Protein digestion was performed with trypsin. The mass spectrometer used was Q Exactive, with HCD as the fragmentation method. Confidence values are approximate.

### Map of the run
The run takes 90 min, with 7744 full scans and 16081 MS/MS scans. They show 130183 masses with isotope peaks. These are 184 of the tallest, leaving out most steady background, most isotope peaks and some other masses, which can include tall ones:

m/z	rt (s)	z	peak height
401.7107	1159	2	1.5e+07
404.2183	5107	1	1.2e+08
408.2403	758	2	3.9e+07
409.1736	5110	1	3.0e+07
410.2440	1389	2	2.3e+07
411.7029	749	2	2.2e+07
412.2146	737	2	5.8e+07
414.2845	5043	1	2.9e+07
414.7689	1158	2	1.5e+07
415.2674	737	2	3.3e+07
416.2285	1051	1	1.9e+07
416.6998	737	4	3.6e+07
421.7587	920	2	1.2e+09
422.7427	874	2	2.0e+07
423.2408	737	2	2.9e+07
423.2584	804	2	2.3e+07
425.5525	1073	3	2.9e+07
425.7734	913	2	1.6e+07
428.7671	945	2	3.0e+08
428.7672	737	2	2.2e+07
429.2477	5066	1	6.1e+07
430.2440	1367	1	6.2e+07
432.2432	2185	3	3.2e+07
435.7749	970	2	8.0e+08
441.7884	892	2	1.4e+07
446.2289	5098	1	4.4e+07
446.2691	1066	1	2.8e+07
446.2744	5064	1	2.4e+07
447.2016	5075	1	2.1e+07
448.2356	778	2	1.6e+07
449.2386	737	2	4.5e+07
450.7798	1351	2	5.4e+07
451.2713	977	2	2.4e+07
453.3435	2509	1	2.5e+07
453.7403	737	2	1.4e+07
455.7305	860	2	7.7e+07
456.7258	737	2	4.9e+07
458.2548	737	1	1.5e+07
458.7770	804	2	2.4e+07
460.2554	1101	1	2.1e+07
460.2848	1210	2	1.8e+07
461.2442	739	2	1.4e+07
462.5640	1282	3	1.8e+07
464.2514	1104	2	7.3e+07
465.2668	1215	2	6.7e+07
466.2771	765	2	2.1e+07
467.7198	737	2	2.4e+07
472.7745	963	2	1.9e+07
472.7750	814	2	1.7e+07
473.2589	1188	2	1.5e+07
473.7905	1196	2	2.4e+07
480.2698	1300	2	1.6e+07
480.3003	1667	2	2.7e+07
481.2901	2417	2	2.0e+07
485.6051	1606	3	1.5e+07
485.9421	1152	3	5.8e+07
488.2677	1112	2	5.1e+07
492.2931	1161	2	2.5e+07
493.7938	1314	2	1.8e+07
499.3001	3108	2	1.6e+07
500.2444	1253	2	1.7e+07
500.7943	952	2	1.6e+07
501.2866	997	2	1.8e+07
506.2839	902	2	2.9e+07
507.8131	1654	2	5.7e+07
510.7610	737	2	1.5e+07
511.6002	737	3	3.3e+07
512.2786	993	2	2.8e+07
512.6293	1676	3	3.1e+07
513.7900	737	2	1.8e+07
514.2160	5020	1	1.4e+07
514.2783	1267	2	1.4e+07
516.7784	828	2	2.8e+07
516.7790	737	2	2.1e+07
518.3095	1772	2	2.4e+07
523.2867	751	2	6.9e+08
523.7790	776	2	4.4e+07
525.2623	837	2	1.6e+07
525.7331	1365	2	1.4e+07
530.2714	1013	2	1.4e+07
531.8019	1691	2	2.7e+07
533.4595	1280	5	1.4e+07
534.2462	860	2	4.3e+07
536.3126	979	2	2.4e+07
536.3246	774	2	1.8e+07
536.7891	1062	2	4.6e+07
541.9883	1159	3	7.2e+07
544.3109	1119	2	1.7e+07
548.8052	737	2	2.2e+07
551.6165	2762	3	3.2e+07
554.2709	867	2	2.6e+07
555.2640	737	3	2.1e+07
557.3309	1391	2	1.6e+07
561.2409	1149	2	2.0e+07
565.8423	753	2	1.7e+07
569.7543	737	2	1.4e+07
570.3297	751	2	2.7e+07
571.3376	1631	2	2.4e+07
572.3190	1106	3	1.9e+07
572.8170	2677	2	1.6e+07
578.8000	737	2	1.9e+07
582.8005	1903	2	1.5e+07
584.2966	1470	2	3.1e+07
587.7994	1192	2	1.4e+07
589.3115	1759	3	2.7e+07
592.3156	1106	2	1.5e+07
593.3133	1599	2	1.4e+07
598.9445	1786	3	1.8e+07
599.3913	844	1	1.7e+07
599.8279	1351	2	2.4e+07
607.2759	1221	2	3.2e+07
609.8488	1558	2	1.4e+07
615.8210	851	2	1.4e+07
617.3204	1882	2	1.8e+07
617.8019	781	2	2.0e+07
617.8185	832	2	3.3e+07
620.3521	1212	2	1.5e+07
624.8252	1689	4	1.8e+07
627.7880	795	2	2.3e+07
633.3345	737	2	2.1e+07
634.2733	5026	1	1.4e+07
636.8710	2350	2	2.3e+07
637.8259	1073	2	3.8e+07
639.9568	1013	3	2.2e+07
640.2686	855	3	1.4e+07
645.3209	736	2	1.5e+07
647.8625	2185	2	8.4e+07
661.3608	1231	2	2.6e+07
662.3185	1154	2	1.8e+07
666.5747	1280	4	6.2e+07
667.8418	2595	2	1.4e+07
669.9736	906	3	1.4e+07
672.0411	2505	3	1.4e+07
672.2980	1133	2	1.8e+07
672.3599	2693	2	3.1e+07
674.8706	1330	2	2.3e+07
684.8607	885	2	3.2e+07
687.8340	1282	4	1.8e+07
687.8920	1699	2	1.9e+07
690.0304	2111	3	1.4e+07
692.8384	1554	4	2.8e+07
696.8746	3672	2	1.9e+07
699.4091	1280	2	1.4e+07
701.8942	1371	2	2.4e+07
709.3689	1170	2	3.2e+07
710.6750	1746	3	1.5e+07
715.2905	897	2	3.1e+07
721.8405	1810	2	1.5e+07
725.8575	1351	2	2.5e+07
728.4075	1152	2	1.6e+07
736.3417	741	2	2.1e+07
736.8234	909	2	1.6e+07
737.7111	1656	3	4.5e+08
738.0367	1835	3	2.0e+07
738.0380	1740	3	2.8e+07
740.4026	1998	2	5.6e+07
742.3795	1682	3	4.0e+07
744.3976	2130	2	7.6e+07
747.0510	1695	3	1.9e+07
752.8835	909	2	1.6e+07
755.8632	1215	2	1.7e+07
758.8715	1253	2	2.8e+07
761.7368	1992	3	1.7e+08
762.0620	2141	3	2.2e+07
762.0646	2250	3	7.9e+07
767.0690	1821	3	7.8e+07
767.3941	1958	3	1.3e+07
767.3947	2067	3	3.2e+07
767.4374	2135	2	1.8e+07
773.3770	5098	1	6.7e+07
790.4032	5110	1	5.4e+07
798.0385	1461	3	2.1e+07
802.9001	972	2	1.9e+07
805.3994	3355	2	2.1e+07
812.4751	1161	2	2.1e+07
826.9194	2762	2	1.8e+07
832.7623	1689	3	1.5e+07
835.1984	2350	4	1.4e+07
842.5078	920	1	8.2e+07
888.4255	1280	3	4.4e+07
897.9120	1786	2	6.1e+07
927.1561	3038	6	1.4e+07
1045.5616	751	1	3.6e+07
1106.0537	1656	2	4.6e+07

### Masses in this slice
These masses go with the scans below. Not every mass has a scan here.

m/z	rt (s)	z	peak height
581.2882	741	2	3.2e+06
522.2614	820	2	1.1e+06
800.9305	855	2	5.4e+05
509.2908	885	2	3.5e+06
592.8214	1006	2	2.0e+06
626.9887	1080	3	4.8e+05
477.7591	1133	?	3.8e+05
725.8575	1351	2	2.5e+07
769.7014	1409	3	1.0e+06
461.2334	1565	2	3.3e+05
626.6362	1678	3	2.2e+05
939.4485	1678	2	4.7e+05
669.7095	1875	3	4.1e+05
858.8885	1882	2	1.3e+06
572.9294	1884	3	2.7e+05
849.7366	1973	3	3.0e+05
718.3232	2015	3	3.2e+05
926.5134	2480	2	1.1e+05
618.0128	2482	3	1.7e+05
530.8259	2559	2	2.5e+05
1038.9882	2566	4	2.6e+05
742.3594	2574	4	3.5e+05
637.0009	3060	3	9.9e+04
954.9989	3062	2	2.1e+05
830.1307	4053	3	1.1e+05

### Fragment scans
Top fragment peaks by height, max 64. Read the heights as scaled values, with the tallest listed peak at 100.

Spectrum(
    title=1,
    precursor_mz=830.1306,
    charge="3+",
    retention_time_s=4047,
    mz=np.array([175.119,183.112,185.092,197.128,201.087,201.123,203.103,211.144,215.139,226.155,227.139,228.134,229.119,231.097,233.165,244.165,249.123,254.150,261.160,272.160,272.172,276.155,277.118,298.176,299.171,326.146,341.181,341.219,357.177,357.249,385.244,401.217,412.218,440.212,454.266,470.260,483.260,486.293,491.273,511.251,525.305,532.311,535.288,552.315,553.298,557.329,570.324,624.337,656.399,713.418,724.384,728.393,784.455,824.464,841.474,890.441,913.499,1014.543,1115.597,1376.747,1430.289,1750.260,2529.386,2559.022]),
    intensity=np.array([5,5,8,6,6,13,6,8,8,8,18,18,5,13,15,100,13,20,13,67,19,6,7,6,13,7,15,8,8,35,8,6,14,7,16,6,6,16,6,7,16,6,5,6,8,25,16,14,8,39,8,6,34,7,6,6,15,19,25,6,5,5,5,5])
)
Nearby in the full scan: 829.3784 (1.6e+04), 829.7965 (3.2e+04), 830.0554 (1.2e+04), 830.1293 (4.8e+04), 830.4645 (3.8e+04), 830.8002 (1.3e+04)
Fragment ions: 244.165 (y2), 272.160 (b3), 713.418 (y7), 357.249 (y3), 784.455 (y8), 1115.597 (y11), 557.329 (y5), 254.150 (b3-H2O), 1014.543 (y10), 228.134 (int(LN)), 227.139 (y2-NH3), 570.324 (b6), 486.293 (y4), 913.499 (y9), 233.165 (int(LF-CO)), 624.337 (b7-NH3), 261.160 (int(LF)), 231.097 (int(TE)), 201.123 (int(SI)), 299.171 (int(LNA)), 385.244 (b4), 553.298 (b6-NH3), 185.092 (int(TT-H2O)), 357.177 (int(EAGV)), 211.144 (int(LP)), 215.139 (int(LT)), 226.155 (y2-H2O), 656.399 (y6), 341.219 (int(LLN)), 203.103 (int(TT)), 197.128 (int(LT-H2O)), 552.315 (b6-H2O), 201.087 (int(EA)), 728.393 (b8), 841.474 (b9), 183.112 (int(SI-H2O))
Matches:
#1 SALLNAASISALFLTTEAGVAELPK selected as M+1 (prob. 0.98)

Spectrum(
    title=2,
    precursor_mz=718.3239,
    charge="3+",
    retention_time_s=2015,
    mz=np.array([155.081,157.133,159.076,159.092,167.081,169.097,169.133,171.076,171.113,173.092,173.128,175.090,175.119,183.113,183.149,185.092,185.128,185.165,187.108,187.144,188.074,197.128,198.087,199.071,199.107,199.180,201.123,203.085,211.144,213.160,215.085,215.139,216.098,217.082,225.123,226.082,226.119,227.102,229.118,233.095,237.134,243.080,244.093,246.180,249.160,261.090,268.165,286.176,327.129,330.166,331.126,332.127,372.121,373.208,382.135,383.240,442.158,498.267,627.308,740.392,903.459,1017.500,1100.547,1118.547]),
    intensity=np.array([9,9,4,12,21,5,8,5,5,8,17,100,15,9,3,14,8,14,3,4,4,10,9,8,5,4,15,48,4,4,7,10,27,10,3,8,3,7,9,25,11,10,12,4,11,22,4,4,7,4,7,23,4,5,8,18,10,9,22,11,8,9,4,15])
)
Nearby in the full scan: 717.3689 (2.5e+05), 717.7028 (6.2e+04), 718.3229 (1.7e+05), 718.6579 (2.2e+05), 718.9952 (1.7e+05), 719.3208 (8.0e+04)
Fragment ions: 175.090 (a2), 203.085 (b2), 332.127 (b3), 627.308 (y5), 383.240 (y3), 1118.547 (y9), 740.392 (y6), 498.267 (y4), 1017.500 (y8), 903.459 (y7), 382.135 (int(EDH)), 331.126 (int(NTD)), 246.180 (y2), 330.166 (int(TDI))
Matches:
#1 AMEMENTDITNYIEDHVK (prob. 0.99)

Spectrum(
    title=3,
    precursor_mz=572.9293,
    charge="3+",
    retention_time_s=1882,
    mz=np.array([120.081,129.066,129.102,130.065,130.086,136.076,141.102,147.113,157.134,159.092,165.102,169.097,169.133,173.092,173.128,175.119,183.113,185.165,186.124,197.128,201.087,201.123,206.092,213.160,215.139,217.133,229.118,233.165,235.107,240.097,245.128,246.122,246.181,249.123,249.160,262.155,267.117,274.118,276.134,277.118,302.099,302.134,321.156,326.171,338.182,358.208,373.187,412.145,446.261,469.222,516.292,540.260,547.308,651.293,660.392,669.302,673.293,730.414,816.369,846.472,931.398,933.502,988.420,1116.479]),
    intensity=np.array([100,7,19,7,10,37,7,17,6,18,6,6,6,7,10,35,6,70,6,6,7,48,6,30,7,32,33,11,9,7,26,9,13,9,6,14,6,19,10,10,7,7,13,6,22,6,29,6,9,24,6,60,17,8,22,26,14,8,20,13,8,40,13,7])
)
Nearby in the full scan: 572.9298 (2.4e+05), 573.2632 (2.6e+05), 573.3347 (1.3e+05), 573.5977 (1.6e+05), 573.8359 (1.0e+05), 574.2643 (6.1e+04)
Fragment ions: 120.081 (immonium F), 540.260 (y4), 201.123 (a2), 136.076 (immonium Y), 175.119 (y1), 229.118 (b2), 217.133 (int(PF-CO)), 373.187 (int(PFQ)), 245.128 (int(PF)), 669.302 (y5), 469.222 (y3), 338.182 (y2), 816.369 (y6), 673.293 (int(PFQQGD)), 321.156 (y2-NH3), 988.420 (y8), 277.118 (int(FE)), 276.134 (int(FQ)), 249.123 (int(FE-CO)), 651.293 (y5-H2O), 931.398 (y7), 201.087 (int(EA)), 1116.479 (y9), 173.092 (int(EA-CO)), 326.171 (b3)
Matches:
#1 VEPFQQGDFEAMYR (prob. 0.99)

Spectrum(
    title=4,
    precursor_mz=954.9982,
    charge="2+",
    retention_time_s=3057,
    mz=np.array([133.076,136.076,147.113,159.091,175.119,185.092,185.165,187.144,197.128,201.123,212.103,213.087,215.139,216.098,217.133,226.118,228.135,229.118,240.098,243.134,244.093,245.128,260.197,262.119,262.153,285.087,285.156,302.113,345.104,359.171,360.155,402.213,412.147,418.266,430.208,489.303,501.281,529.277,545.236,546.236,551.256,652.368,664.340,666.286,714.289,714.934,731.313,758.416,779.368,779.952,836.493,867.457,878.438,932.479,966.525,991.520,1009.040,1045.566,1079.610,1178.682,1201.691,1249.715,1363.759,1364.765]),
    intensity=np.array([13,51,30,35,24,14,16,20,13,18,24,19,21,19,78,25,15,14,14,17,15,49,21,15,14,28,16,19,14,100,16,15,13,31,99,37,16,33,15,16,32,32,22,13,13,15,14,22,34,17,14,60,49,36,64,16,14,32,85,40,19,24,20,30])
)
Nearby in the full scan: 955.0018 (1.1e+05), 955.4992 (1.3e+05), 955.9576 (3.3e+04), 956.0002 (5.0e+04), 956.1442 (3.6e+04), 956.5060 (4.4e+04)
Fragment ions: 359.171 (int(PFN)), 430.208 (int(PFNA)), 1079.610 (y10), 966.525 (y9), 867.457 (y8), 136.076 (immonium Y), 1178.682 (y11), 489.303 (y5), 159.091 (immonium W), 529.277 (int(PFNAV)), 652.368 (y6), 418.266 (y4), 147.113 (y1), 1364.765 (y13 13C), 1249.715 (y12), 260.197 (y2), 1363.759 (y13), 302.113 (b2), 360.155 (int(DPF)), 546.236 (b4), 285.156 (int(NAV)), 731.313 (b6), 714.289 (b6-NH3)
Matches:
#1 WDPFNAVIVSQYAGTLK (prob. 0.99)

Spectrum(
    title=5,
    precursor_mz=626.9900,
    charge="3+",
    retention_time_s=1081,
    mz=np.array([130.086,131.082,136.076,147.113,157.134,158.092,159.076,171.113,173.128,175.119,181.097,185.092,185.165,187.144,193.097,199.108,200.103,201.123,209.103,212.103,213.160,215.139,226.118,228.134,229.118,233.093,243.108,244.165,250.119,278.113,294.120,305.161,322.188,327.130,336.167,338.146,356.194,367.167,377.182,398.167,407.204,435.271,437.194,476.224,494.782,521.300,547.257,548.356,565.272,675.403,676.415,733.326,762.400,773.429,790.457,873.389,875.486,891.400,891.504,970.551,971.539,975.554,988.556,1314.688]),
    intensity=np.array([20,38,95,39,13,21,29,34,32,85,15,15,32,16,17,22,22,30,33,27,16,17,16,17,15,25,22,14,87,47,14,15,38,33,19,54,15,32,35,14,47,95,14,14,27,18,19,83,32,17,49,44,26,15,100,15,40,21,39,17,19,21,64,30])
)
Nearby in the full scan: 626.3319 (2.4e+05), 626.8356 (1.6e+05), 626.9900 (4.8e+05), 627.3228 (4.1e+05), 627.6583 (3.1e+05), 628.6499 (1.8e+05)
Fragment ions: 790.457 (y6), 435.271 (y3), 175.119 (y1), 548.356 (y4), 988.556 (y8), 676.415 (y5), 407.204 (int(PTHA)), 891.504 (y7), 131.082 (a2), 322.188 (y2), 171.113 (int(TP-CO)), 209.103 (int(HA)), 327.130 (int(PND)), 565.272 (b6), 1314.688 (y11), 159.076 (b2), 494.782 (y8++), 212.103 (int(PN)), 199.108 (int(TP)), 243.108 (int(NQ)), 891.400 (b9), 158.092 (y1-NH3), 336.167 (int(PTH)), 547.257 (b6-H2O), 971.539 (y8-NH3), 228.134 (a3), 970.551 (y8-H2O), 181.097 (int(TP-H2O)), 873.389 (b9-H2O), 305.161 (y2-NH3), 773.429 (y6-NH3), 356.194 (int(NQI)), 437.194 (b9-H2O++), 476.224 (b5-H2O), 398.167 (int(APND))
Matches:
#1 GTPTHAPNDPTNQILFR (prob. 0.99)

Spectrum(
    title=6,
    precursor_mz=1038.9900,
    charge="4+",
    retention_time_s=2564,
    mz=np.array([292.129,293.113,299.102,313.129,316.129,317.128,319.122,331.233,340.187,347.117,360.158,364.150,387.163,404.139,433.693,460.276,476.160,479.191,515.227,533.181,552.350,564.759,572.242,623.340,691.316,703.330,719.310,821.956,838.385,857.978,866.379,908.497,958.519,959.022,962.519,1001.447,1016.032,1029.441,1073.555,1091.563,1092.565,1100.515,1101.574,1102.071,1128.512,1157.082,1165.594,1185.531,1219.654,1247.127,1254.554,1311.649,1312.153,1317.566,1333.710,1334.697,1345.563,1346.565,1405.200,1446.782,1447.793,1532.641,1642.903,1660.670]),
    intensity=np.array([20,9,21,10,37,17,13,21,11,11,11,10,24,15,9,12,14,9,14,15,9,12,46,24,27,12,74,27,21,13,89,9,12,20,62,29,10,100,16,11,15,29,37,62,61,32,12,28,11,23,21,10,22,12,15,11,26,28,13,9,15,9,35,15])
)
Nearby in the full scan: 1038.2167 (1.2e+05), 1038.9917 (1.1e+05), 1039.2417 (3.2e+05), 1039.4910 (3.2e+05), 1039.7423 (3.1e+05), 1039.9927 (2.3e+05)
Fragment ions: 1029.441 (b8), 866.379 (b7), 719.310 (b6), 1102.071 (y20++ 13C), 962.519 (y8), 1128.512 (b9), 572.242 (b5), 1101.574 (y20++), 316.129 (int(WE)), 1642.903 (y14), 1157.082 (y21-NH3++), 1100.515 (a9), 1001.447 (a8), 1185.531 (b10), 1346.565 (b11 13C), 691.316 (a6), 821.956 (y14++), 1345.563 (b11), 623.340 (y5), 387.163 (b3), 1247.127 (y22++), 1312.153 (y23++ 13C), 331.233 (y3), 838.385 (a7), 292.129 (int(YQ)), 959.022 (y17++ 13C), 317.128 (int(VGC[+57.0215])), 1073.555 (y9-H2O), 1092.565 (y20-H2O++), 1660.670 (b13), 533.181 (int(GC[+57.0215]WE)), 1333.710 (y11), 404.139 (int(GC[+57.0215]W)), 1447.793 (y12 13C), 515.227 (b8++), 476.160 (int(C[+57.0215]WE)), 319.122 (int(C[+57.0215]W-CO)), 460.276 (y4), 958.519 (y17++), 703.330 (int(PLEYEA)), 564.759 (b9++), 1317.566 (a11), 1165.594 (y21++), 340.187 (int(EPL)), 1091.563 (y9), 347.117 (int(C[+57.0215]W)), 1219.654 (y10), 360.158 (b6++), 1016.032 (y18++), 1311.649 (y23++), 364.150 (int(YEA)), 552.350 (int(PVLNK)), 433.693 (b7++), 1446.782 (y12), 293.113 (int(EY)), 479.191 (int(WEY))
Matches:
#1 RDDANFFYVGC[+57.0215]WEYQGNDTTAPVLNKEPLEYEAIK (prob. 0.99)

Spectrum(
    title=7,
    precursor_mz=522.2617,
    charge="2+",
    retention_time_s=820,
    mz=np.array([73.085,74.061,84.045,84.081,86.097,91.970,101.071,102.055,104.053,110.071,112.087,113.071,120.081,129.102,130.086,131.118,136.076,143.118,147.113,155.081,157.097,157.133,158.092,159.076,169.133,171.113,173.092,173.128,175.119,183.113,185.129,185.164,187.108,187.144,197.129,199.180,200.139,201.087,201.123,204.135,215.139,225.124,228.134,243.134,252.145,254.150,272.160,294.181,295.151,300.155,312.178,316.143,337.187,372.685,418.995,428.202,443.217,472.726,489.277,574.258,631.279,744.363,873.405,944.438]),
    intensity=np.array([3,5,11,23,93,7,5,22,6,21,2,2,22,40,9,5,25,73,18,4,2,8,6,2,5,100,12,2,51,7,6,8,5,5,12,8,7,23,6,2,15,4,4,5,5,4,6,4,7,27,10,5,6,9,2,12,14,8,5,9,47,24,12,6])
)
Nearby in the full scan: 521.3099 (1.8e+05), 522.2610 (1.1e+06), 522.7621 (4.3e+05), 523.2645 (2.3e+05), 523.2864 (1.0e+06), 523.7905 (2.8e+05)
Fragment ions: 171.113 (b2), 86.097 (immonium L/I), 143.118 (a2), 175.119 (y1), 631.279 (y5), 300.155 (b3), 744.363 (y6), 201.087 (int(AE)), 102.055 (immonium E), 110.071 (immonium H), 215.139 (int(EL-CO)), 443.217 (y3), 173.092 (int(AE-CO)), 428.202 (y7-H2O++), 873.405 (y7), 84.045 (immonium E-H2O), 312.178 (y2), 574.258 (y4), 372.685 (y6++), 472.726 (y8++), 295.151 (y2-NH3), 158.092 (y1-NH3), 104.053 (immonium M), 944.438 (y8), 272.160 (a3), 243.134 (int(EL)), 316.143 (y5++), 225.124 (int(EL-H2O)), 112.087 (immonium R-NH3)
Matches:
#1 VAELGMMHR (prob. 0.99)

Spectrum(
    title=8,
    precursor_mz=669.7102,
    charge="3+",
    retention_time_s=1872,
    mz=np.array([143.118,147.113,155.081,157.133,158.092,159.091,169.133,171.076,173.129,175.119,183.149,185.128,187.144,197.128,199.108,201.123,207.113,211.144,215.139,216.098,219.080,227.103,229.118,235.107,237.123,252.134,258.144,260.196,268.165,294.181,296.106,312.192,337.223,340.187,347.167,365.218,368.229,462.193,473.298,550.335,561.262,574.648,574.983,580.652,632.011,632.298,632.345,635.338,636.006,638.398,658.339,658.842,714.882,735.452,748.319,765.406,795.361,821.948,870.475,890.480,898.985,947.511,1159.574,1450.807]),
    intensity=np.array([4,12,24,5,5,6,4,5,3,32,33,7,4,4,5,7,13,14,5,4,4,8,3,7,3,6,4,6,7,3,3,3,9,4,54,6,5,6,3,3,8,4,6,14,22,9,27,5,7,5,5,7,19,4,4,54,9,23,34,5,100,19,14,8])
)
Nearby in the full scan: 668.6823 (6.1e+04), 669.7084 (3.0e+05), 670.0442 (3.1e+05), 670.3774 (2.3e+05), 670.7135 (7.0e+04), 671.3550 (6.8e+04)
Fragment ions: 898.985 (y17++), 765.406 (y14++), 347.167 (y3), 870.475 (y16++), 183.149 (a2), 175.119 (y1), 632.345 (y18+++ 13C), 155.081 (int(PG)), 821.948 (y15++), 632.011 (y18+++), 714.882 (y13++), 947.511 (y18++), 580.652 (y16+++), 211.144 (b2), 1159.574 (y11), 207.113 (int(YA-CO)), 632.298 (y6), 795.361 (y7), 337.223 (a4), 561.262 (y5), 268.165 (b3), 658.842 (y12++ 13C), 235.107 (int(YA)), 365.218 (b4), 462.193 (y4), 252.134 (int(PGP)), 215.139 (int(LT)), 890.480 (y17-NH3++), 658.339 (y12++), 158.092 (y1-NH3), 197.128 (int(LT-H2O)), 187.144 (int(LT-CO)), 312.192 (int(PLT)), 294.181 (int(PLT-H2O)), 473.298 (b9++), 550.335 (b11++)
Matches:
#1 LPGPLTLRPGPIYAVDGDR (prob. 0.99)

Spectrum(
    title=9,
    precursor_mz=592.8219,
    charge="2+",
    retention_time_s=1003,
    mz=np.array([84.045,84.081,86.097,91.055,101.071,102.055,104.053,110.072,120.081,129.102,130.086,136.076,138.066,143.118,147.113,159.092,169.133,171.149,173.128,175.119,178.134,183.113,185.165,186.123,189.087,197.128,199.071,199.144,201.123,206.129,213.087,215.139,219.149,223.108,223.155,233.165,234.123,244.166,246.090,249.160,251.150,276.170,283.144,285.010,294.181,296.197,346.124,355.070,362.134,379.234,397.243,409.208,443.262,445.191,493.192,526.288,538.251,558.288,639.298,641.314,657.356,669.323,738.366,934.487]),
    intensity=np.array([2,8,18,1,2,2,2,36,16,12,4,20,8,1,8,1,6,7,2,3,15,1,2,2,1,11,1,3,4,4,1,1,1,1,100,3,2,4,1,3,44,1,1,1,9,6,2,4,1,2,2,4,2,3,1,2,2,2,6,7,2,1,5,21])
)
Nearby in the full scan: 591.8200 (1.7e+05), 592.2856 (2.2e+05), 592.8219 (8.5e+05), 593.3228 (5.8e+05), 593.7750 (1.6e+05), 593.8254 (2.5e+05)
Fragment ions: 223.155 (a2), 251.150 (b2), 110.072 (immonium H), 934.487 (y8), 86.097 (immonium L/I), 120.081 (immonium F), 129.102 (y1-H2O), 197.128 (int(PV)), 294.181 (y2), 147.113 (y1), 84.081 (immonium K-NH3), 171.149 (int(VV-CO)), 641.314 (int(PVVTED)), 169.133 (int(PV-CO)), 639.298 (y5), 296.197 (int(PVV)), 738.366 (y6), 409.208 (y3), 130.086 (y1-NH3), 201.123 (int(VT)), 445.191 (int(VTED)), 199.144 (int(VV)), 346.124 (int(TED)), 538.251 (y4), 397.243 (int(PVVT)), 84.045 (immonium E-H2O), 102.055 (immonium E), 526.288 (int(PVVTE)), 173.128 (int(VT-CO)), 183.113 (int(VT-H2O)), 276.170 (y2-H2O), 493.192 (int(TEDF))
Matches:
#1 HIPVVTEDFK (prob. 0.99)

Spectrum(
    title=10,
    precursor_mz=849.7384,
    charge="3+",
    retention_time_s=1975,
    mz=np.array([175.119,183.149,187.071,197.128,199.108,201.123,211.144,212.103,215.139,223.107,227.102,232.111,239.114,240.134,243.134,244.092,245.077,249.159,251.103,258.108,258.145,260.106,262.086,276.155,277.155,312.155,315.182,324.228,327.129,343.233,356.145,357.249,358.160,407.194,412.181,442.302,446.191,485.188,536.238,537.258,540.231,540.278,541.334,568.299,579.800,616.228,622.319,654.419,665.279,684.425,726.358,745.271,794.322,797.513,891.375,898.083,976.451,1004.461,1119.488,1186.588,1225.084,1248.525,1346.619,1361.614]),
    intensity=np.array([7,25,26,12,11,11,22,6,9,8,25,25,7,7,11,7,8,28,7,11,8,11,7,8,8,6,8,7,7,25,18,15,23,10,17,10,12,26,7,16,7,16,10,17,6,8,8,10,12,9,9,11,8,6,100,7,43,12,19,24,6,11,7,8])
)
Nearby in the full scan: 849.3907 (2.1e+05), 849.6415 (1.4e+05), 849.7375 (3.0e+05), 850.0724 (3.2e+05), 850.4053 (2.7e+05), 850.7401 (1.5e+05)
Fragment ions: 891.375 (y7), 976.451 (b9), 485.188 (int(PEEE)), 1186.588 (b11), 358.160 (int(IED)), 1119.488 (y9), 356.145 (int(PEE)), 412.181 (int(PEGGA)), 568.299 (int(PIIED)), 537.258 (b10++), 446.191 (y7++), 1004.461 (y8), 665.279 (y5), 745.271 (int(PEEEME)), 1248.525 (y10), 260.106 (y4-NH3++), 407.194 (y3), 1361.614 (y11), 616.228 (int(PEEEM)), 223.107 (a2), 258.145 (y2-H2O), 794.322 (y6), 276.155 (y2), 251.103 (b2), 324.228 (int(PII)), 536.238 (y4), 244.092 (int(EGG))
Matches:
#1 YSWKPEGGAPIIEDIPEEEMEK (prob. 0.99)
Probable co-eluting peptide: GEASVC[+57.0215]VEDWESGDRFTC[+57.0215]TVTHTDLPSPLK [z=4] - 187.071 (b2), 258.108 (b3), 357.249 (y3), 541.334 (y5), 654.419 (y6)

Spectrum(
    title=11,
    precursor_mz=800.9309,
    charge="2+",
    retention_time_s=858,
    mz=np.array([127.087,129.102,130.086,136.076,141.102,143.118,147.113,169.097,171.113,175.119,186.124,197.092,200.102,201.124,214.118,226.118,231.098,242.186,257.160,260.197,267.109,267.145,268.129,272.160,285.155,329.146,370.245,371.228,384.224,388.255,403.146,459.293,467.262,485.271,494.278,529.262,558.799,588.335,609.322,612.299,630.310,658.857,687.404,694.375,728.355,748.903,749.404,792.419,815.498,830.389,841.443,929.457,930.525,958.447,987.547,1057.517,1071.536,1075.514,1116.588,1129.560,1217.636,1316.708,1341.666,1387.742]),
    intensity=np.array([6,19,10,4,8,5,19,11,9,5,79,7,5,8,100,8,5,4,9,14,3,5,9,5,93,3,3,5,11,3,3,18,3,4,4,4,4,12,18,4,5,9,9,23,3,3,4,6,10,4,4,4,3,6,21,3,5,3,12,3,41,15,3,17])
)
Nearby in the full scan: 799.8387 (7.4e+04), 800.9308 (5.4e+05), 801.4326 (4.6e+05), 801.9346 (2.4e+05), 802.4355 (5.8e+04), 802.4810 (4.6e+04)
Fragment ions: 214.118 (b2), 285.155 (b3), 186.124 (a2), 1217.636 (y11), 694.375 (y13++), 987.547 (y9), 129.102 (y1-H2O), 147.113 (y1), 459.293 (y4), 609.322 (y11++), 1387.742 (y13), 1316.708 (y12), 260.197 (y2), 588.335 (y5), 1116.588 (y10), 384.224 (b4), 815.498 (y7), 130.086 (y1-NH3), 268.129 (b3-NH3), 658.857 (y12++), 171.113 (int(VA)), 687.404 (y6), 257.160 (a3), 201.124 (int(VT)), 197.092 (b2-NH3), 792.419 (parent-NH3++), 200.102 (int(AQ)), 143.118 (int(VA-CO)), 272.160 (int(AVT)), 267.145 (b3-H2O), 231.098 (int(TE)), 371.228 (y3-NH3), 558.799 (y10++), 494.278 (y9++), 242.186 (y2-H2O), 485.271 (b5), 370.245 (y3-H2O), 1341.666 (b13), 467.262 (b5-H2O), 930.525 (y8), 403.146 (int(TEGD)), 388.255 (y3), 329.146 (int(EAQ))
Matches:
#1 NVAVTEGDKVEAQLK (prob. 0.75)
#2 NVAVTEGDKVEAQIK (prob. 0.25)

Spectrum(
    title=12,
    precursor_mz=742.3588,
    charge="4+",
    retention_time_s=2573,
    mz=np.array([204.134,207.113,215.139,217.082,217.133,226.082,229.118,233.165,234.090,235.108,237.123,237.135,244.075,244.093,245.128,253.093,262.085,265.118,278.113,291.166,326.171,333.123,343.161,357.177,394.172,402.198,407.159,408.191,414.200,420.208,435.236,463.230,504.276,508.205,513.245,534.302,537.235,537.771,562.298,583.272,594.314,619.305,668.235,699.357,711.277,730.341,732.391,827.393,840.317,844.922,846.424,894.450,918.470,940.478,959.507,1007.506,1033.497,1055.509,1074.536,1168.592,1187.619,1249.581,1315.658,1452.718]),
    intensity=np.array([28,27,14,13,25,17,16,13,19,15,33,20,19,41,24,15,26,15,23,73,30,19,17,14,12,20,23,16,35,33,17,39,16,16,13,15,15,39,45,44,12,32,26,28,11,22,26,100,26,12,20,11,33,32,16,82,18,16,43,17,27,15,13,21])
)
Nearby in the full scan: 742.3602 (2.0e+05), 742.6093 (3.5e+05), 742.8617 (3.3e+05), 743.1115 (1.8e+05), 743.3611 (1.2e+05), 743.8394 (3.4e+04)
Fragment ions: 827.393 (y7), 1007.506 (y17++), 291.166 (y3), 562.298 (int(PLDHV)), 583.272 (y5), 463.230 (int(PLDH)), 414.200 (y7++), 420.208 (y4), 940.478 (y8), 326.171 (int(PLD)), 204.134 (y2), 699.357 (int(PLDHVH)), 840.317 (b7), 407.159 (int(YNE)), 730.341 (y6), 1452.718 (y12), 402.198 (y4-H2O), 333.123 (b3), 1168.592 (y10), 408.191 (int(PFY)), 508.205 (int(TYNE)), 1055.509 (y9), 537.235 (int(PFYE)), 357.177 (int(NEI)), 1315.658 (y11), 513.245 (int(HFLD)), 844.922 (y14++), 711.277 (b6)
Matches:
#1 TAC[+57.0215]TYNEIPLDHVHFLDLPFYESGK (prob. 0.99)
Probable co-eluting peptide: FSDTDWLDEISR [z=2] - 235.108 (b2), 504.276 (y4), 619.305 (y5), 732.391 (y6), 918.470 (y7), 1033.497 (y8)

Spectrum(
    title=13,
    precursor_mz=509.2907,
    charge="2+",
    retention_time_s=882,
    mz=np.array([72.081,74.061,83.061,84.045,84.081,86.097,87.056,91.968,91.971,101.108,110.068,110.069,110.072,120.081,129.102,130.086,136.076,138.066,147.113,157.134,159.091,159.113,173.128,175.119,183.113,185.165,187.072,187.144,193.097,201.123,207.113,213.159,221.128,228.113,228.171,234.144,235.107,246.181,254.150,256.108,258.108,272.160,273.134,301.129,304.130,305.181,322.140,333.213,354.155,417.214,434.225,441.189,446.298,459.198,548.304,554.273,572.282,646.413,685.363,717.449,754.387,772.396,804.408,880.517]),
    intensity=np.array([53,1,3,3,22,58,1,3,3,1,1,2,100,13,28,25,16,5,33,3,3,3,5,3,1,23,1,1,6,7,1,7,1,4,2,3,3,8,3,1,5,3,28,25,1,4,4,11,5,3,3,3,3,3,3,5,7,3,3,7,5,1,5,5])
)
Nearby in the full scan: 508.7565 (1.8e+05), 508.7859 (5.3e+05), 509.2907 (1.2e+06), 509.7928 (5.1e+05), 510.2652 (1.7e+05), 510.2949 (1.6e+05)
Fragment ions: 110.072 (immonium H), 86.097 (immonium L/I), 72.081 (immonium V), 147.113 (y1), 129.102 (y1-H2O), 273.134 (a2), 301.129 (b2), 130.086 (y1-NH3), 84.081 (immonium K-NH3), 136.076 (immonium Y), 333.213 (y3), 246.181 (y2), 201.123 (int(SL)), 717.449 (y7), 572.282 (b5), 354.155 (b3-H2O), 880.517 (y8), 754.387 (b7-H2O), 173.128 (int(SL-CO)), 554.273 (b5-H2O), 322.140 (int(YAS)), 446.298 (y4), 235.107 (int(YA)), 459.198 (b4), 441.189 (b4-H2O), 685.363 (b6), 272.160 (int(ASL)), 254.150 (int(ASL-H2O)), 646.413 (y6), 228.171 (y2-H2O), 183.113 (int(SL-H2O)), 772.396 (b7), 101.108 (immonium K), 207.113 (int(YA-CO)), 304.130 (int(YAS-H2O))
Matches:
#1 HYASLISVK (prob. 0.99)

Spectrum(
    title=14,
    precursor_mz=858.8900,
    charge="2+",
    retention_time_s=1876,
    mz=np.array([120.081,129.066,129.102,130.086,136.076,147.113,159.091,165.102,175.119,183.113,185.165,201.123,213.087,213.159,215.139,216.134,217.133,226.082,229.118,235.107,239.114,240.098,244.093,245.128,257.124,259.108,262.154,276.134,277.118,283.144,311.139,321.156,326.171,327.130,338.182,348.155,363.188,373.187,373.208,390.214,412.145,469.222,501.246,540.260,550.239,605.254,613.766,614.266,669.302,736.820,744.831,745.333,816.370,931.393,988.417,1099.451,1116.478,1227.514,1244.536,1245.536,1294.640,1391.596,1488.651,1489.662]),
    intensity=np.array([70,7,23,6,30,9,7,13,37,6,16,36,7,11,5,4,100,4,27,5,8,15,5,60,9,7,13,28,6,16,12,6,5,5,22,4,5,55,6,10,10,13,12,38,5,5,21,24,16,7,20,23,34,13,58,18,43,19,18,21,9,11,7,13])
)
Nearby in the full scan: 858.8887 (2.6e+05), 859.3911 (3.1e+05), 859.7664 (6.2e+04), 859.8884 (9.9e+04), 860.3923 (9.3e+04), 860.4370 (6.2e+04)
The same neutral mass as scan 3, at another charge and at about the same time. The peaks in common include that scan's y2, y3, y4, y5, y6, y7, y8 and y9.
Fragment ions: 217.133 (int(PF-CO)), 120.081 (immonium F), 245.128 (int(PF)), 988.417 (y8), 373.187 (int(PFQ)), 1116.478 (y9), 540.260 (y4), 175.119 (y1), 201.123 (a2), 816.370 (y6), 136.076 (immonium Y), 276.134 (int(FQ)), 229.118 (b2), 614.266 (y10-H2O++ 13C), 745.333 (y12++ 13C), 338.182 (y2), 1245.536 (y10 13C), 613.766 (y10-H2O++), 744.831 (y12++), 1227.514 (y10-NH3), 1099.451 (y9-NH3), 1244.536 (y10), 669.302 (y5), 931.393 (y7), 469.222 (y3), 501.246 (int(PFQQ)), 1391.596 (y11), 257.124 (int(QQ)), 1488.651 (y12), 259.108 (int(FE-H2O)), 321.156 (y2-NH3), 277.118 (int(FE)), 326.171 (b3), 348.155 (int(FEA))
Matches:
#1 VEPFQQGDFEAMYR (prob. 0.99)

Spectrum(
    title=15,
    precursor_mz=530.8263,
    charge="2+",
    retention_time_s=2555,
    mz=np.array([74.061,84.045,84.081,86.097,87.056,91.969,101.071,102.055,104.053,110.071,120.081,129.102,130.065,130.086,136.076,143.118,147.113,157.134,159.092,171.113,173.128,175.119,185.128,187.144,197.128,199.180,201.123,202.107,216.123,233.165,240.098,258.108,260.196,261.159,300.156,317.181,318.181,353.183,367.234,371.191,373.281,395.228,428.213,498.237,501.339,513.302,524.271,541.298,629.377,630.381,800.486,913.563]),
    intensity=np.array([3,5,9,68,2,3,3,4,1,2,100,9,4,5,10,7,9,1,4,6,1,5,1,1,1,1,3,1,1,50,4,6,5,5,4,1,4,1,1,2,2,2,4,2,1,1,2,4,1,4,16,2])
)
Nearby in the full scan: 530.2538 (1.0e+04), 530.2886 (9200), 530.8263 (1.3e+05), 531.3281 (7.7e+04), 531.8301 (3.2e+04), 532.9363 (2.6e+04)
Fragment ions: 120.081 (immonium F), 86.097 (immonium L/I), 233.165 (a2), 800.486 (y7), 147.113 (y1), 129.102 (y1-H2O), 84.081 (immonium K-NH3), 143.118 (int(LG-CO)), 258.108 (int(EQ)), 171.113 (int(LG)), 130.086 (y1-NH3), 84.045 (immonium E-H2O), 261.159 (b2), 260.196 (y2), 300.156 (int(GLE)), 630.381 (y5), 240.098 (int(EQ-H2O)), 428.213 (int(GLEQ)), 102.055 (immonium E), 318.181 (b3), 101.071 (immonium Q), 913.563 (y8), 373.281 (y3), 371.191 (int(LEQ)), 501.339 (y4), 353.183 (int(LEQ-H2O))
Matches:
#1 FLGLEQILK (prob. 0.99)

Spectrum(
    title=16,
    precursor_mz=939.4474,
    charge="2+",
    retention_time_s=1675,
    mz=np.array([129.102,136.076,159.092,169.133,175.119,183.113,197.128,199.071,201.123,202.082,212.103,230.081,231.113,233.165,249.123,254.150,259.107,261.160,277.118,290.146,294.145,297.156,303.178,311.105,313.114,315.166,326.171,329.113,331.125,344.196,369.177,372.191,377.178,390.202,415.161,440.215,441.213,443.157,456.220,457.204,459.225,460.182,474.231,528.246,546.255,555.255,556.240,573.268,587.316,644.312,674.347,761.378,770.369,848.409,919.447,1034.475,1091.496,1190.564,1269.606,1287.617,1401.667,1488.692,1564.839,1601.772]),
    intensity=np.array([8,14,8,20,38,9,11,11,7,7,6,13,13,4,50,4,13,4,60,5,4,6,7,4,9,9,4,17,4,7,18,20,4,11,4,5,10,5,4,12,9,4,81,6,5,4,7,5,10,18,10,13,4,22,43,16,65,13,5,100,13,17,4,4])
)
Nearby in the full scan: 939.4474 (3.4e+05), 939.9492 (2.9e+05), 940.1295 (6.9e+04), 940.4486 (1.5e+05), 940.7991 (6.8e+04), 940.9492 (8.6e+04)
Fragment ions: 1287.617 (y13), 474.231 (y4), 1091.496 (y11), 277.118 (b2), 249.123 (a2), 919.447 (y9), 175.119 (y1), 848.409 (y8), 169.133 (int(PV-CO)), 372.191 (b3-H2O), 369.177 (int(PVGD)), 644.312 (y13++), 1488.692 (y15), 1034.475 (y10), 259.107 (b2-H2O), 761.378 (y7), 1401.667 (y14), 1190.564 (y12), 457.204 (y4-NH3), 197.128 (int(PV)), 390.202 (b3), 587.316 (y5), 674.347 (y6), 315.166 (int(LSN)), 459.225 (b4-H2O), 183.113 (int(LS-H2O)), 202.082 (int(SN)), 201.123 (int(LS)), 212.103 (int(NP)), 297.156 (int(LSN-H2O)), 573.268 (b5-H2O), 1269.606 (y13-H2O), 290.146 (y2), 440.215 (int(PVGDA)), 546.255 (y11++), 377.178 (y3), 254.150 (int(PVG)), 233.165 (int(FL-CO)), 261.160 (int(FL)), 770.369 (b7-NH3), 456.220 (y4-H2O), 331.125 (int(GDAS)), 1601.772 (y16)
Matches:
#1 EFLSNPVGDASSSLPSDR (prob. 0.99)

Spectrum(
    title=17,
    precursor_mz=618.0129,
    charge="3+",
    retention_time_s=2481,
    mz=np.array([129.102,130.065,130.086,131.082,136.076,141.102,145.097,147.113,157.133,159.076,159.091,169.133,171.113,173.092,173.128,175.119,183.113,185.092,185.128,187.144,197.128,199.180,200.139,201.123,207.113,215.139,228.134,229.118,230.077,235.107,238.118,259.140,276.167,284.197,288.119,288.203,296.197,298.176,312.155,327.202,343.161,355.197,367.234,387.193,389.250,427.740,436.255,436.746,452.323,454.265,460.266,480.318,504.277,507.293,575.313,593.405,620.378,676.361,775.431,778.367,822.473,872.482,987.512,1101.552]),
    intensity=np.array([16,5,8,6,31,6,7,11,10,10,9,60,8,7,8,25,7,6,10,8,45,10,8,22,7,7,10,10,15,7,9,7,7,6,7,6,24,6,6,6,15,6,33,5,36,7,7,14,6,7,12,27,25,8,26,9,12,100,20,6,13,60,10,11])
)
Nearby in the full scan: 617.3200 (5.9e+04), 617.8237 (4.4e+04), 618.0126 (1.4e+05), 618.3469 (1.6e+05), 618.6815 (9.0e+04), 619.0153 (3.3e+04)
Fragment ions: 676.361 (y6), 872.482 (y8), 169.133 (int(PV-CO)), 197.128 (int(PV)), 389.250 (y3), 367.234 (int(PVVA)), 480.318 (int(PVVAL)), 575.313 (y5), 175.119 (y1), 504.277 (y4), 296.197 (int(PVV)), 201.123 (int(VT)), 775.431 (y7), 230.077 (int(ND)), 343.161 (int(IND)), 436.746 (y8++), 620.378 (b7-H2O), 1101.552 (y10), 157.133 (int(AL-CO)), 987.512 (y9), 228.134 (a3), 229.118 (int(DL)), 185.128 (int(AL)), 159.076 (b2), 593.405 (int(PVVALI)), 238.118 (b3-H2O), 173.128 (int(VT-CO)), 187.144 (int(LT-CO)), 507.293 (b6-H2O), 171.113 (int(VA)), 427.740 (y8-H2O++), 183.113 (int(VT-H2O)), 288.119 (int(TAD)), 259.140 (y2-NH3), 215.139 (int(LT)), 436.255 (b5-H2O), 173.092 (int(TA)), 276.167 (y2), 145.097 (int(TA-CO)), 454.265 (b5), 284.197 (int(VAL)), 312.155 (int(DPV)), 298.176 (int(TPV)), 355.197 (b4), 327.202 (a4), 131.082 (a2)
Matches:
#1 GTPVVALINDPVTADLTR (prob. 0.99)

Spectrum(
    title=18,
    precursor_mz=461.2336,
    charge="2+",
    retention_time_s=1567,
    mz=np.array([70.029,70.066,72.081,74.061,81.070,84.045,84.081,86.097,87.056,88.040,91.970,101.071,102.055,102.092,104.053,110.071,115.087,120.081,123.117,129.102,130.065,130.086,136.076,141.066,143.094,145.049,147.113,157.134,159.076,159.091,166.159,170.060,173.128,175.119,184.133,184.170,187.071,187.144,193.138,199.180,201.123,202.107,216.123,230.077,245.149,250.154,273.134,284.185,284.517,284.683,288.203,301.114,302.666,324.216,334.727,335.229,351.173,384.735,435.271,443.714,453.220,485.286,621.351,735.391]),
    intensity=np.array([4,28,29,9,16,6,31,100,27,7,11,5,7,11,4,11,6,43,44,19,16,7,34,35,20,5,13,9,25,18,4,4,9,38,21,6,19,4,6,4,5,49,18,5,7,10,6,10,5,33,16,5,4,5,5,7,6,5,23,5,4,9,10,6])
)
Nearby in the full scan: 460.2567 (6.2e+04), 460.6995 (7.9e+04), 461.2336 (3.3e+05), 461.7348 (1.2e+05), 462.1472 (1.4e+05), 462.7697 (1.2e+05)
Fragment ions: 86.097 (immonium L/I), 120.081 (immonium F), 175.119 (y1), 87.056 (immonium N), 159.076 (a2), 435.271 (y3), 187.071 (b2), 159.091 (immonium W), 288.203 (y2), 621.351 (y4), 88.040 (immonium D), 735.391 (y5), 301.114 (b3), 302.666 (y4-NH3++)
Matches:
#1 ADNWFLR (prob. 0.98)

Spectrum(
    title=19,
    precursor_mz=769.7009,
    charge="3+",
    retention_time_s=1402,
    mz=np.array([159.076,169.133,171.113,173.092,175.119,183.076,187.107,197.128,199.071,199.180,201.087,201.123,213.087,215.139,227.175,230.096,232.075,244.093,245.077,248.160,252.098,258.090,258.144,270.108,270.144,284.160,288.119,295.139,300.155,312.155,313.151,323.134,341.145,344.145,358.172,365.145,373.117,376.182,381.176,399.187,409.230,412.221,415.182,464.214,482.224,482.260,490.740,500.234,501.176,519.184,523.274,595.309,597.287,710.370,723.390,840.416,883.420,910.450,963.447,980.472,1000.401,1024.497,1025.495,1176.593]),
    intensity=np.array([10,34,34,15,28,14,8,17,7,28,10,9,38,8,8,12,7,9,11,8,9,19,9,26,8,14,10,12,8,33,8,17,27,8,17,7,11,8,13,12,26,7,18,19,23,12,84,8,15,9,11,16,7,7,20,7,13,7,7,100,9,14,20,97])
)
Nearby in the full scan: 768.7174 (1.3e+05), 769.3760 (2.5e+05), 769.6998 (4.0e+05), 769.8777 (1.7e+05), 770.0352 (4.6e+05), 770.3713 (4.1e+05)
Fragment ions: 980.472 (y8), 1176.593 (y10), 490.740 (y8++), 213.087 (int(PD)), 169.133 (int(PV-CO)), 312.155 (int(PDV)), 175.119 (y1), 341.145 (b4-H2O), 409.230 (y3), 270.108 (b3-H2O), 482.224 (y8-NH3++), 723.390 (y6), 258.090 (int(C[+57.0215]P)), 197.128 (int(PV)), 501.176 (b5-H2O), 173.092 (a2), 183.076 (b2-H2O), 883.420 (y7), 230.096 (int(C[+57.0215]P-CO)), 399.187 (int(PDVS)), 523.274 (y4), 373.117 (int(C[+57.0215]PD)), 201.087 (b2), 159.076 (int(AS)), 288.119 (b3), 201.123 (int(SL)), 1000.401 (b10-H2O), 519.184 (b5), 215.139 (int(TI)), 500.234 (int(PDVST)), 187.107 (int(VS)), 232.075 (int(AC[+57.0215])), 963.447 (y8-NH3), 412.221 (int(SLNP))
Matches:
#1 EASAC[+57.0215]PDVSTIPVPC[+57.0215]SLNPHR (prob. 0.99)

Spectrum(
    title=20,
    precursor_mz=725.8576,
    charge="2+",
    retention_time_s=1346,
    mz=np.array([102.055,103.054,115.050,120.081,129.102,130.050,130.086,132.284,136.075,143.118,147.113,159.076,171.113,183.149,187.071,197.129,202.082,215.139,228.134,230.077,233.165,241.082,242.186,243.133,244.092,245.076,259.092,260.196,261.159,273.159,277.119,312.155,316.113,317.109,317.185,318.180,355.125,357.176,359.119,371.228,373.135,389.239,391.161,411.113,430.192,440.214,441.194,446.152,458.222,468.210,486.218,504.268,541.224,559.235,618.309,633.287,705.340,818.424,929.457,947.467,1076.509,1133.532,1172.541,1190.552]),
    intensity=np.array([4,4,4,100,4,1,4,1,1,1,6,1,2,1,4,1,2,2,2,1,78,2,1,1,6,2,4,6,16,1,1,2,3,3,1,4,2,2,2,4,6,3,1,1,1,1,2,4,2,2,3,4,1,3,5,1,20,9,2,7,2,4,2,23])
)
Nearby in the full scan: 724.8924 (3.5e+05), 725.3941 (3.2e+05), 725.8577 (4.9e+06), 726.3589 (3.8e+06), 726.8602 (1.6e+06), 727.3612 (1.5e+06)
Fragment ions: none
Matches: not identified

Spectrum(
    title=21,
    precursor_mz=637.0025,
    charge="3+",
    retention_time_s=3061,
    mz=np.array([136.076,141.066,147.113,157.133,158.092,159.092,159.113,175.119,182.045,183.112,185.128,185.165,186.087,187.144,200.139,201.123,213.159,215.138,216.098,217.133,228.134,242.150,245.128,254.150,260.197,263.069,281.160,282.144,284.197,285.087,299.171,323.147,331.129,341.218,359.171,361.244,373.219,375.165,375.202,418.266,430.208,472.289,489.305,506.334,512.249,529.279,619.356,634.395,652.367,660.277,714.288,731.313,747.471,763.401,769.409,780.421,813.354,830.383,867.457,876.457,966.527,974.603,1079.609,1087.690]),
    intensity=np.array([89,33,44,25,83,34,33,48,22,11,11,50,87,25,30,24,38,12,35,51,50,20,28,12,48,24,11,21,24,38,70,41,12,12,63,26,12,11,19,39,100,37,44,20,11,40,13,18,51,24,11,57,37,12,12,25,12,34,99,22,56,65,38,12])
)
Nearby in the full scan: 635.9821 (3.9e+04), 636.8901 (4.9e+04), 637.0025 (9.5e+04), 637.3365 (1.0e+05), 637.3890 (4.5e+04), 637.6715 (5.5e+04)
The same neutral mass as scan 4, at another charge and at about the same time. The peaks in common include scan 4's y1, y2, y4, y5, y6, y8, y9 and y10.
Fragment ions: 430.208 (int(PFNA)), 867.457 (y8), 136.076 (immonium Y), 359.171 (int(PFN)), 731.313 (b6), 966.527 (y9), 652.367 (y6), 260.197 (y2), 489.305 (y5), 147.113 (y1), 529.279 (int(PFNAV)), 418.266 (y4), 1079.609 (y10), 159.092 (immonium W), 830.383 (b7), 361.244 (y3), 780.421 (y7), 660.277 (b5), 201.123 (y4-NH3++), 284.197 (int(AVI)), 813.354 (b7-NH3), 763.401 (y7-NH3), 714.288 (b6-NH3)
Matches:
#1 WDPFNAVIVSQYAGTLK (prob. 0.99)

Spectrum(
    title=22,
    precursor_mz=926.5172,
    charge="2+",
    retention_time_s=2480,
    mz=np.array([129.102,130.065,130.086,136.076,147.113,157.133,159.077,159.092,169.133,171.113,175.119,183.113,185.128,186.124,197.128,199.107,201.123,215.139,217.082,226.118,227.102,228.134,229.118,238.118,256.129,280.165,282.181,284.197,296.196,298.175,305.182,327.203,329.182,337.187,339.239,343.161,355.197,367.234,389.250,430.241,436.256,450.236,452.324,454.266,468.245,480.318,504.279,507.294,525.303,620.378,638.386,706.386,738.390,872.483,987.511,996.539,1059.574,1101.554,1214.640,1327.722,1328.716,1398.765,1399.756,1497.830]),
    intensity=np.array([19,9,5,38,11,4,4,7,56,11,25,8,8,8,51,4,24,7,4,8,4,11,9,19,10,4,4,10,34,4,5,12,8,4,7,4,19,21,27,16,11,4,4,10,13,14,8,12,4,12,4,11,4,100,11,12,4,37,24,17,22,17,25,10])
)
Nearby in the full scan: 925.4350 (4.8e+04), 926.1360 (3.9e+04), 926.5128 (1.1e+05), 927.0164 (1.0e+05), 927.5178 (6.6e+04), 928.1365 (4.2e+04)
The same neutral mass as scan 17, at another charge and at about the same time. The peaks in common include that scan's b4, b5, y1, y3, y4, y8, y9 and y10.
Fragment ions: 872.483 (y8), 169.133 (int(PV-CO)), 197.128 (int(PV)), 1101.554 (y10), 296.196 (int(PVV)), 389.250 (y3), 175.119 (y1), 201.123 (int(VT)), 1214.640 (y11), 1328.716 (y12 13C), 367.234 (int(PVVA)), 238.118 (b3-H2O), 355.197 (b4), 1327.722 (y12), 1398.765 (y13), 480.318 (int(PVVAL)), 620.378 (b7-H2O), 507.294 (b6-H2O), 327.203 (a4), 171.113 (int(VA)), 987.511 (y9), 228.134 (a3), 436.256 (b5-H2O), 256.129 (b3), 284.197 (int(VAL)), 454.266 (b5), 1497.830 (y14), 229.118 (int(DL)), 185.128 (int(AL)), 183.113 (int(VT-H2O)), 504.279 (y4), 215.139 (int(LT)), 298.175 (int(TPV)), 199.107 (int(TP)), 157.133 (int(AL-CO)), 1059.574 (b11-H2O), 638.386 (b7), 525.303 (b6), 343.161 (int(IND)), 280.165 (int(TPV-H2O)), 337.187 (b4-H2O), 159.077 (b2)
Matches:
#1 GTPVVALINDPVTADLTR (prob. 0.99)

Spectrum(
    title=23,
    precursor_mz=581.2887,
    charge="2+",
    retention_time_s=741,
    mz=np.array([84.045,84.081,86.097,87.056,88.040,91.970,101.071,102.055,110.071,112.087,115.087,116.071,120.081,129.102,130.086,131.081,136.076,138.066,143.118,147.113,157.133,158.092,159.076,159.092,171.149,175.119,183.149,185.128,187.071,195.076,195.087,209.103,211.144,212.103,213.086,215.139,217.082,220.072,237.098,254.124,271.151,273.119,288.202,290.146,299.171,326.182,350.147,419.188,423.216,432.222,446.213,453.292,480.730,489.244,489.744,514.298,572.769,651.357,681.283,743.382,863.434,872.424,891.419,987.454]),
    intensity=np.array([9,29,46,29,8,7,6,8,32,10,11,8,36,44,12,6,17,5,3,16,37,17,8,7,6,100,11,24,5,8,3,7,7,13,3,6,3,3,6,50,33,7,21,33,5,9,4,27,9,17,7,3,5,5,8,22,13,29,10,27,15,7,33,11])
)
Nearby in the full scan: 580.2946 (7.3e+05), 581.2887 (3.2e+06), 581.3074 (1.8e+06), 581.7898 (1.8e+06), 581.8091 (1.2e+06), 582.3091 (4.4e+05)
Fragment ions: 175.119 (y1), 254.124 (b2-NH3), 86.097 (immonium L/I), 120.081 (immonium F), 891.419 (y7), 290.146 (y2), 271.151 (b2), 87.056 (a1), 743.382 (b6), 419.188 (y3), 158.092 (y1-NH3), 572.769 (parent-NH3++), 987.454 (b8), 183.149 (int(PI-CO)), 112.087 (immonium R-NH3), 681.283 (y5), 84.045 (immonium E-H2O), 88.040 (immonium D), 102.055 (immonium E), 446.213 (y7++), 273.119 (y2-NH3), 211.144 (int(PI)), 872.424 (b7)
Matches:
#1 NRPIFDEDR (prob. 0.99)

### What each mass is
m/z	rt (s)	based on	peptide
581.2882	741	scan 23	NRPIFDEDR
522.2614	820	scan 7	VAELGMMHR
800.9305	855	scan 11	NVAVTEGDKVEAQLK (I or L uncertain)
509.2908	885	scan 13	HYASLISVK
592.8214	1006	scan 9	HIPVVTEDFK
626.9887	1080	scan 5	GTPTHAPNDPTNQILFR
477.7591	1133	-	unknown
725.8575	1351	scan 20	unknown
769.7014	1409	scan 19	EASAC[+57.0215]PDVSTIPVPC[+57.0215]SLNPHR
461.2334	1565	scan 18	ADNWFLR
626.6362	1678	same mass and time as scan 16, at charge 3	EFLSNPVGDASSSLPSDR
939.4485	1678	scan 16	EFLSNPVGDASSSLPSDR
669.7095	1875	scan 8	LPGPLTLRPGPIYAVDGDR
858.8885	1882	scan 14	VEPFQQGDFEAMYR
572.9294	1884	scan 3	VEPFQQGDFEAMYR
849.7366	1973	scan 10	YSWKPEGGAPIIEDIPEEEMEK
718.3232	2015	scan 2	AMEMENTDITNYIEDHVK
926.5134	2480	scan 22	GTPVVALINDPVTADLTR
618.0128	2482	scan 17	GTPVVALINDPVTADLTR
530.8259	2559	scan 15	FLGLEQILK
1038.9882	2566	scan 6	RDDANFFYVGC[+57.0215]WEYQGNDTTAPVLNKEPLEYEAIK
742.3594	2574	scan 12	TAC[+57.0215]TYNEIPLDHVHFLDLPFYESGK
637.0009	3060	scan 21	WDPFNAVIVSQYAGTLK
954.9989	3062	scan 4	WDPFNAVIVSQYAGTLK
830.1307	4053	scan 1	SALLNAASISALFLTTEAGVAELPK selected as M+1